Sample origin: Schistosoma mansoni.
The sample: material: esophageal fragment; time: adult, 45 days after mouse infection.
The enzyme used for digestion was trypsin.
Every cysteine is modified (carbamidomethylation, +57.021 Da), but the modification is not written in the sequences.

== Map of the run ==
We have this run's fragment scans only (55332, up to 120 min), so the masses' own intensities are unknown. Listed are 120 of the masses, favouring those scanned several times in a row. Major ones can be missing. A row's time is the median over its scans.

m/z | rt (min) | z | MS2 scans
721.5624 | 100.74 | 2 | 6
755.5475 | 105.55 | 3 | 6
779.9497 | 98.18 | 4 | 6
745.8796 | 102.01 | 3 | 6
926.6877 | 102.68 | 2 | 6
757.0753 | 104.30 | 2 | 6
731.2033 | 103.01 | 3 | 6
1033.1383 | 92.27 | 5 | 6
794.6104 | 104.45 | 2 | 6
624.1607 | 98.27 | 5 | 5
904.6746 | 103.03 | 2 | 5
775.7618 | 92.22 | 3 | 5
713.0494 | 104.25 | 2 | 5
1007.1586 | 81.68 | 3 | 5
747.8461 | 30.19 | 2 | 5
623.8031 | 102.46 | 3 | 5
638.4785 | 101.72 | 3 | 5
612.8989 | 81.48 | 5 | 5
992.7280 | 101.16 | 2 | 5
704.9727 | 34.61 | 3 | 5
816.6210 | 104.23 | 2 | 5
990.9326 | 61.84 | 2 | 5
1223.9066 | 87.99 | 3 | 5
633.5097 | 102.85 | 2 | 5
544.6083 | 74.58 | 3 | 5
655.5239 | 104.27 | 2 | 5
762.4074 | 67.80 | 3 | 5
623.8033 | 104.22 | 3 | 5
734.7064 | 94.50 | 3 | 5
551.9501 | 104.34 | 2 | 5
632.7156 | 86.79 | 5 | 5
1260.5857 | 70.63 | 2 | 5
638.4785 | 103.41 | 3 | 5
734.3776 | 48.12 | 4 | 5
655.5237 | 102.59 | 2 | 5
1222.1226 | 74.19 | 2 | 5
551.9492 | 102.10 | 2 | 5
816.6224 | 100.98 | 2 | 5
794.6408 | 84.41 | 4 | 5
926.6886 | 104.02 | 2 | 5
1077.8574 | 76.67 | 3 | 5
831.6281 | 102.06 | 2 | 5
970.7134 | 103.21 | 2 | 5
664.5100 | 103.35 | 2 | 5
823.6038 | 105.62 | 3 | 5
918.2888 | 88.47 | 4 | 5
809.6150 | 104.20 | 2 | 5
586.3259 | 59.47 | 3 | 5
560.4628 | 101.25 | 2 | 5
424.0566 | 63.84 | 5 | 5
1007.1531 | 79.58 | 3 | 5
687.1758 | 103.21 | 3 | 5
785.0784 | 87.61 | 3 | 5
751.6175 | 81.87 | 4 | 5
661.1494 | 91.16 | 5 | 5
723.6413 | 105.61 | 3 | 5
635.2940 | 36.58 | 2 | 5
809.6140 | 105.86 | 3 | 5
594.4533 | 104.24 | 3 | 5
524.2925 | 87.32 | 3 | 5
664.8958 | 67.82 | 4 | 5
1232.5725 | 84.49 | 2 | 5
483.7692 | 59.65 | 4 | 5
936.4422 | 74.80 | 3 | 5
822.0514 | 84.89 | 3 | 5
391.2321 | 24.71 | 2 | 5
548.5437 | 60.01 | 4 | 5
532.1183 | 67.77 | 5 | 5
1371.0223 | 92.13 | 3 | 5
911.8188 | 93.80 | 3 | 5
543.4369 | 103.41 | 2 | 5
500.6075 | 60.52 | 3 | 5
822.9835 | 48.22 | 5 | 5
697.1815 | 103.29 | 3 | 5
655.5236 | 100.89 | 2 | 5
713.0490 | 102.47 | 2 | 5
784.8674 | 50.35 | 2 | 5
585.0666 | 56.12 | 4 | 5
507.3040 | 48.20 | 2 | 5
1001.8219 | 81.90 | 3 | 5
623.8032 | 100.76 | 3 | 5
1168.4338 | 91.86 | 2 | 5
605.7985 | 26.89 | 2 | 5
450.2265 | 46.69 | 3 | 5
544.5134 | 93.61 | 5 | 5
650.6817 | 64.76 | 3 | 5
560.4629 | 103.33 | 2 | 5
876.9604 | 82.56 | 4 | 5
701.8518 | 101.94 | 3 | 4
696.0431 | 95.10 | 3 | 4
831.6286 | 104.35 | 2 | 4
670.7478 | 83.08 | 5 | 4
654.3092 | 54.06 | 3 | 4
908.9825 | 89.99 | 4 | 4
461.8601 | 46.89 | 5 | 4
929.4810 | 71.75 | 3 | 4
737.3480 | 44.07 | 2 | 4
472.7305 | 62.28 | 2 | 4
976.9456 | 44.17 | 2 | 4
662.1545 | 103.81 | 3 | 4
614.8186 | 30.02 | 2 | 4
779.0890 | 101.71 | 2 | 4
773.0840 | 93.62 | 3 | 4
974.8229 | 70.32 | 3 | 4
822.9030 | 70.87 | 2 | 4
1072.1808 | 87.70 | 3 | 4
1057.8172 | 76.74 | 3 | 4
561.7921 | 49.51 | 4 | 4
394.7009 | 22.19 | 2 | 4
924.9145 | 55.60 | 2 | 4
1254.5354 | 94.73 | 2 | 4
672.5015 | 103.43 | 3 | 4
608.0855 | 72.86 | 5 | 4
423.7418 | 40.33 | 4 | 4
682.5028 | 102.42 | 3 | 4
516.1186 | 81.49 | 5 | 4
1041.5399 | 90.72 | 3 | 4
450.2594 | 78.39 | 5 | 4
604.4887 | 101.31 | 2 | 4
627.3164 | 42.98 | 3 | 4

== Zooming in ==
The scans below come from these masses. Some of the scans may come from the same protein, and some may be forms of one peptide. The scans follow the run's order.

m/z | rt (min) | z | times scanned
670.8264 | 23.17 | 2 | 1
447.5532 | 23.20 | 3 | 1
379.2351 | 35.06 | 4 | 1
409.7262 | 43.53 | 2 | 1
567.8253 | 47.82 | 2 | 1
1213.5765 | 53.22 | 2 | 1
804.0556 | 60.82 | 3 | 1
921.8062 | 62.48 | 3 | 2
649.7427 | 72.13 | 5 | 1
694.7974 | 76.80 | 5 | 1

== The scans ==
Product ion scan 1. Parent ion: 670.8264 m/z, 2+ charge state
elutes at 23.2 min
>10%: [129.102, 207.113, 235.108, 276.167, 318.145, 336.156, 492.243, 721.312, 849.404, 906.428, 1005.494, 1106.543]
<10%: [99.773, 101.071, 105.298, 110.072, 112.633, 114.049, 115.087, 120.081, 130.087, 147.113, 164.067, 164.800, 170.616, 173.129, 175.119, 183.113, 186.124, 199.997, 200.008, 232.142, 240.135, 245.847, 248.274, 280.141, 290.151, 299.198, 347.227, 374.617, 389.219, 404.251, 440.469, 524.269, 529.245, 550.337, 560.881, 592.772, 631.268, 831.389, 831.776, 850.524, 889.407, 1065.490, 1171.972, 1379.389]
Annotated peaks: {"175.12": "y1", "276.17": "y2", "721.31": "y6", "906.43": "y8", "1005.49": "y9", "1106.54": "y10", "235.11": "b2", "336.16": "b3", "492.24": "b5", "849.40": "b8", "1065.49": "b10", "889.41": "y8-NH3", "318.15": "b3-H2O", "207.11": "a2", "186.12": "int. GK", "120.08": "immonium F"}
First choice: SFTVGKNDTDTR - secure, 99%
Protein: Fimbrin, putative (A0A3Q0KEJ8)

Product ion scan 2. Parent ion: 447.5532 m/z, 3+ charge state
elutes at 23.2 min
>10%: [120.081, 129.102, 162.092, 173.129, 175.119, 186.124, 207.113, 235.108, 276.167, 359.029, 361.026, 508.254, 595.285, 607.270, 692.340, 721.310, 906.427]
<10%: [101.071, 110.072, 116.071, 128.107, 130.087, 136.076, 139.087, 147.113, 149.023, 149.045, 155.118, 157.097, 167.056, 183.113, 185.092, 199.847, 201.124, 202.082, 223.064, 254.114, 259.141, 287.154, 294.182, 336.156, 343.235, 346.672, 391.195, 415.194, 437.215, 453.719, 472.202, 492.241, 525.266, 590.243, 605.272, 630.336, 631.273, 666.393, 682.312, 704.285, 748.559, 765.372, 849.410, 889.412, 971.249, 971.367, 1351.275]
Same neutral mass as scan 1, in a different charge state and at about the same time. The peaks in common include that scan's b2, b3, b5, b8, y1, y2, y6 and y8.
Annotated peaks: {"175.12": "y1", "276.17": "y2", "391.20": "y3", "607.27": "y5", "721.31": "y6", "906.43": "y8", "453.72": "y8²⁺", "235.11": "b2", "336.16": "b3", "492.24": "b5", "849.41": "b8", "259.14": "y2-NH3", "590.24": "y5-NH3", "704.29": "y6-NH3", "207.11": "a2", "129.10": "int. VG-CO", "157.10": "int. VG", "173.13": "int. TV-CO", "183.11": "int. TV-H2O", "186.12": "int. GK", "201.12": "int. TV", "415.19": "int. GKND", "120.08": "immonium F"}
First choice: SFTVGKNDTDTR - secure, 99%
Protein: Fimbrin, putative (A0A3Q0KEJ8)
Likely co-fragmented peptide: GGSPSAFDR/2 at m/z 447.21, with b3 202.08, y3 437.22, y4 508.25, y5 595.29, y6 692.34

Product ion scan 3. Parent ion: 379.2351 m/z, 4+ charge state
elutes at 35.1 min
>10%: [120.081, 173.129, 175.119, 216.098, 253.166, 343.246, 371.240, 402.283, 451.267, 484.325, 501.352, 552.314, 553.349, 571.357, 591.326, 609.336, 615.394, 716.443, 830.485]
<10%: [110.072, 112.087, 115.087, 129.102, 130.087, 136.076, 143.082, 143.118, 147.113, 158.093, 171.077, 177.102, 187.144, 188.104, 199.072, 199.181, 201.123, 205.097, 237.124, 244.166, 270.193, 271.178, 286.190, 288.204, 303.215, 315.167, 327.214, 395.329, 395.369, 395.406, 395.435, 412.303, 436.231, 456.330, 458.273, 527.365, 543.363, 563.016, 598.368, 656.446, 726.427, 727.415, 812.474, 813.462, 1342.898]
Annotated peaks: {"175.12": "y1", "303.22": "y2", "402.28": "y3", "501.35": "y4", "615.39": "y5", "716.44": "y6", "830.49": "y7", "270.19": "b2", "371.24": "b3", "484.33": "b4", "571.36": "b5", "158.09": "y1-NH3", "286.19": "y2-NH3", "598.37": "y5-NH3", "812.47": "y7-H2O", "813.46": "y7-NH3", "253.17": "b2-NH3", "553.35": "b5-H2O", "343.25": "a3", "456.33": "a4", "543.36": "a5", "173.13": "int. LS-CO", "188.10": "int. NT-CO", "201.12": "int. LS", "216.10": "int. NT", "315.17": "int. SIN", "458.27": "int. RTLS", "112.09": "immonium R-NH3"}
First choice: LRTLSINTNVVKR - secure, 99%
Protein: Tubulin-specific chaperone A (A0A3Q0KCZ4)

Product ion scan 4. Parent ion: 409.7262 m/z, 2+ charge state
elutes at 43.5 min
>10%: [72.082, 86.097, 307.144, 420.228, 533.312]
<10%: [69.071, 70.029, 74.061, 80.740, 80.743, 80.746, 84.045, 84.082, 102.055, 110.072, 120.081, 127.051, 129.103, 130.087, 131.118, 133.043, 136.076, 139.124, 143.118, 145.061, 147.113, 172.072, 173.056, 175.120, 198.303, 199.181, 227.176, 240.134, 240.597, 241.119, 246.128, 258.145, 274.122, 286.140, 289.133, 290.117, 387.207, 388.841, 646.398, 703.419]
Annotated peaks: {"147.11": "y1", "307.14": "y2", "420.23": "y3", "533.31": "y4", "646.40": "y5", "703.42": "y6", "173.06": "b2", "286.14": "b3", "129.10": "y1-H2O", "130.09": "y1-NH3", "289.13": "y2-H2O", "290.12": "y2-NH3", "145.06": "a2", "258.15": "a3", "199.18": "int. IL-CO", "227.18": "int. IL", "246.13": "int. LC-CO", "274.12": "int. LC", "387.21": "int. LLC", "84.08": "immonium K-NH3", "86.10": "immonium L/I", "133.04": "immonium C(cam)"}
First choice: N(deam)GILLCK - secure, 99%
Protein: Fimbrin, putative (A0A3Q0KEJ8)

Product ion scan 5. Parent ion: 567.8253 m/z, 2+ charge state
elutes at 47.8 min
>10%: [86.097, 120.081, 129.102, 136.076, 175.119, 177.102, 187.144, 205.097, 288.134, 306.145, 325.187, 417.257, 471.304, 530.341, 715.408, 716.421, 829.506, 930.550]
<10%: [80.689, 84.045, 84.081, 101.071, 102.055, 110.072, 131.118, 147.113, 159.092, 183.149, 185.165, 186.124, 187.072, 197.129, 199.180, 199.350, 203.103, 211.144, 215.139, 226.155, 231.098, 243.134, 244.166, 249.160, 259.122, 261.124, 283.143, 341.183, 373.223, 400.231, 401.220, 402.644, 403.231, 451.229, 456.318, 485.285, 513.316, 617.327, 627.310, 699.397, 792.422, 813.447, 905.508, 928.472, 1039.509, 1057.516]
Annotated peaks: {"175.12": "y1", "417.26": "y3", "530.34": "y4", "716.42": "y5", "829.51": "y6", "930.55": "y7", "205.10": "b2", "306.15": "b3", "400.23": "y3-NH3", "513.32": "y4-NH3", "699.40": "y5-NH3", "288.13": "b3-H2O", "401.22": "b4-H2O", "177.10": "a2", "187.14": "int. TL-CO", "197.13": "int. TL-H2O", "215.14": "int. TL", "84.08": "immonium K-NH3", "86.10": "immonium L/I", "120.08": "immonium F", "159.09": "immonium W"}
First choice: GFTLWINKR - secure, 99%
Protein: Fimbrin, putative (A0A3Q0KEJ8)

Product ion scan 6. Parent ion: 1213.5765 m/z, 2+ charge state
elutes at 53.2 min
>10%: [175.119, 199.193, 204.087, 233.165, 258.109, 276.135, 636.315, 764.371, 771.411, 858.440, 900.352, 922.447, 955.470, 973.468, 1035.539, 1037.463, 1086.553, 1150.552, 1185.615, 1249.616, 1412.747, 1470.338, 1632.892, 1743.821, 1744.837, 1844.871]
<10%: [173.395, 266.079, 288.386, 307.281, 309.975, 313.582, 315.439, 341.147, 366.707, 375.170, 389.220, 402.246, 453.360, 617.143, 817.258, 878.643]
Annotated peaks: {"175.12": "y1", "402.25": "y3", "636.32": "y5", "764.37": "y6", "922.45": "y8", "1037.46": "y9", "1150.55": "y10", "1249.62": "y11", "389.22": "b3", "771.41": "y7-CH4SO", "858.44": "y8-CH4SO", "973.47": "y9-CH4SO", "1086.55": "y10-CH4SO", "1185.62": "y11-CH4SO", "1412.75": "y13-CH4SO", "233.17": "a2", "375.17": "int. M(ox)NI"}
First choice: LFQETGNCNLVIDSAQSM(ox)NIR - probable, 90%
Protein: Fimbrin, putative (A0A3Q0KEJ8)

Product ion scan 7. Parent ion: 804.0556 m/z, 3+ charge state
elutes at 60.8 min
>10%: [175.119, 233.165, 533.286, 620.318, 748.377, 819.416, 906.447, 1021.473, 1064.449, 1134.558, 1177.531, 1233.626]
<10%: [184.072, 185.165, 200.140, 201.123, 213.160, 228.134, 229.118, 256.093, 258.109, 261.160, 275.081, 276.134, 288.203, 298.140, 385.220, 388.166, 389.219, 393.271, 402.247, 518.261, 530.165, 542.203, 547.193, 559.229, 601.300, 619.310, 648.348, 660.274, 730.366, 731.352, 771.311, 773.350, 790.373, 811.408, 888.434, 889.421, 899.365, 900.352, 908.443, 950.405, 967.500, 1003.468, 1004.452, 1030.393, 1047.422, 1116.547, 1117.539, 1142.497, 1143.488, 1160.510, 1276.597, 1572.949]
Against scan 6, the neutral mass is about 15.99 Da lighter. The peaks in common include that scan's b3, y1 and y3. Moved by the same mass: that scan's y5 to 620.32, y6 to 748.38, y8 to 906.45, y9 to 1021.47, y10 to 1134.56.
Annotated peaks: {"175.12": "y1", "288.20": "y2", "402.25": "y3", "533.29": "y4", "620.32": "y5", "748.38": "y6", "819.42": "y7", "906.45": "y8", "1021.47": "y9", "1134.56": "y10", "1233.63": "y11", "261.16": "b2", "389.22": "b3", "518.26": "b4", "619.31": "b5", "790.37": "b7", "950.41": "b8", "1064.45": "b9", "1177.53": "b10", "1276.60": "b11", "385.22": "y3-NH3", "730.37": "y6-H2O", "731.35": "y6-NH3", "888.43": "y8-H2O", "889.42": "y8-NH3", "1003.47": "y9-H2O", "1004.45": "y9-NH3", "1116.55": "y10-H2O", "1117.54": "y10-NH3", "601.30": "b5-H2O", "773.35": "b7-NH3", "1047.42": "b9-NH3", "1160.51": "b10-NH3", "233.17": "a2", "185.17": "int. LV-CO", "200.14": "int. NL-CO", "201.12": "int. ID-CO", "213.16": "int. LV", "228.13": "int. NL", "229.12": "int. ID", "258.11": "int. QE", "275.08": "int. NC", "276.13": "int. FQ", "388.17": "int. CNL"}
First choice: LFQETGNCNLVIDSAQSMNIR - secure, 99%
Protein: Fimbrin, putative (A0A3Q0KEJ8)

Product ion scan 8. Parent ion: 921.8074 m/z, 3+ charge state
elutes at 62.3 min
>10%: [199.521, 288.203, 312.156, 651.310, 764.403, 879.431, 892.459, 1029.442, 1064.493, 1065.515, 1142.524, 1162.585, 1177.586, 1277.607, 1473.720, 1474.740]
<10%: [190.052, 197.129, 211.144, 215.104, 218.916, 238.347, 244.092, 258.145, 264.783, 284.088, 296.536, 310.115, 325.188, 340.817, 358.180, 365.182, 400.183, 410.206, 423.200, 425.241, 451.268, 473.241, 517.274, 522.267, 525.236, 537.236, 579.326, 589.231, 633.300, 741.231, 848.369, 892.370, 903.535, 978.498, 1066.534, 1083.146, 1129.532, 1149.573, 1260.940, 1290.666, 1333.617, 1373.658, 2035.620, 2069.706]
Annotated peaks: {"579.33": "y4", "879.43": "y7", "978.50": "y8", "1065.52": "y9", "1162.59": "y10", "1277.61": "y11", "1473.72": "y13", "423.20": "b4", "522.27": "b5", "651.31": "b6", "764.40": "b7", "892.46": "b8", "1064.49": "b10", "1177.59": "b11", "1290.67": "b12", "1149.57": "b22²⁺", "633.30": "b6-H2O", "197.13": "int. PV", "211.14": "int. LP", "215.10": "int. DV", "244.09": "int. QD", "310.12": "int. GHD", "312.16": "int. PVD", "400.18": "int. VDGQ", "425.24": "int. LPVD"}
First choice: LGHDVELQDGILPVDPSVDGQLYQR - secure, 99%
Protein: Fimbrin, putative (A0A3Q0KEJ8)

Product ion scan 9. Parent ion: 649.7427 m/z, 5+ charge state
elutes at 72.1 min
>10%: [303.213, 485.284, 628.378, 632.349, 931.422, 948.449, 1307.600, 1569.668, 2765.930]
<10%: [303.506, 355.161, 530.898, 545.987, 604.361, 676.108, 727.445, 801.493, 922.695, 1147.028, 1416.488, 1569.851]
Annotated peaks: {"303.21": "y2", "628.38": "y5", "727.45": "y6", "485.28": "b4", "632.35": "b5", "948.45": "b8", "931.42": "b8-NH3"}
First choice: RITNFNSDLADSVVYAHLMEQIVPIDKR - uncertain, 60%
Protein: Fimbrin, putative (A0A3Q0KEJ8), if the peptide is right

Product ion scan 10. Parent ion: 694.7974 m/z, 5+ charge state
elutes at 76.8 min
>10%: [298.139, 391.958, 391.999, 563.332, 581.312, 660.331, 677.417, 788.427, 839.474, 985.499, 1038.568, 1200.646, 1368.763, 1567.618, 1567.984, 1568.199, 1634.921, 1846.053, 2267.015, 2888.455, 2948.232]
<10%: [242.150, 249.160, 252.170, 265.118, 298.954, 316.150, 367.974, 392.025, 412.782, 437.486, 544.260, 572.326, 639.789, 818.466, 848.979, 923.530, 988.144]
Annotated peaks: {"660.33": "y6", "788.43": "y7", "1038.57": "y9", "1634.92": "y14", "249.16": "b5²⁺"}
First choice: AKPLSSFRDPALATGIPILQLLEHIKPNSTNK - uncertain, 60%
Protein: Fimbrin, putative (A0A3Q0KEJ8), if the peptide is right

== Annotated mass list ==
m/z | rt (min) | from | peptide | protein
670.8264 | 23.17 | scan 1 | SFTVGKNDTDTR | Fimbrin, putative (A0A3Q0KEJ8)
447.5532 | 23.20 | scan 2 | SFTVGKNDTDTR | Fimbrin, putative (A0A3Q0KEJ8)
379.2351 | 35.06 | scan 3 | LRTLSINTNVVKR | Tubulin-specific chaperone A (A0A3Q0KCZ4)
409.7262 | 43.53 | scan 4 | N(deam)GILLCK | Fimbrin, putative (A0A3Q0KEJ8)
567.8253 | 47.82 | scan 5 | GFTLWINKR | Fimbrin, putative (A0A3Q0KEJ8)
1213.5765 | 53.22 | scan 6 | LFQETGNCNLVIDSAQSM(ox)NIR | Fimbrin, putative (A0A3Q0KEJ8)
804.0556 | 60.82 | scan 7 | LFQETGNCNLVIDSAQSMNIR | Fimbrin, putative (A0A3Q0KEJ8)
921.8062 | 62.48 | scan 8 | LGHDVELQDGILPVDPSVDGQLYQR | Fimbrin, putative (A0A3Q0KEJ8)
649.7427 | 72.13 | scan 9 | RITNFNSDLADSVVYAHLMEQIVPIDKR (uncertain) | Fimbrin, putative (A0A3Q0KEJ8), if the peptide is right
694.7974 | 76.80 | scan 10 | AKPLSSFRDPALATGIPILQLLEHIKPNSTNK (uncertain) | Fimbrin, putative (A0A3Q0KEJ8), if the peptide is right

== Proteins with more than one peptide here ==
- Scans 1, 2, 4, 5, 6, 7 and 8: 5 peptides of Fimbrin, putative (A0A3Q0KEJ8). These scans cover residues 95-106, 116-149, 152-158 and 449-469 of its 651 residues. Scans 9 and 10 may belong here too.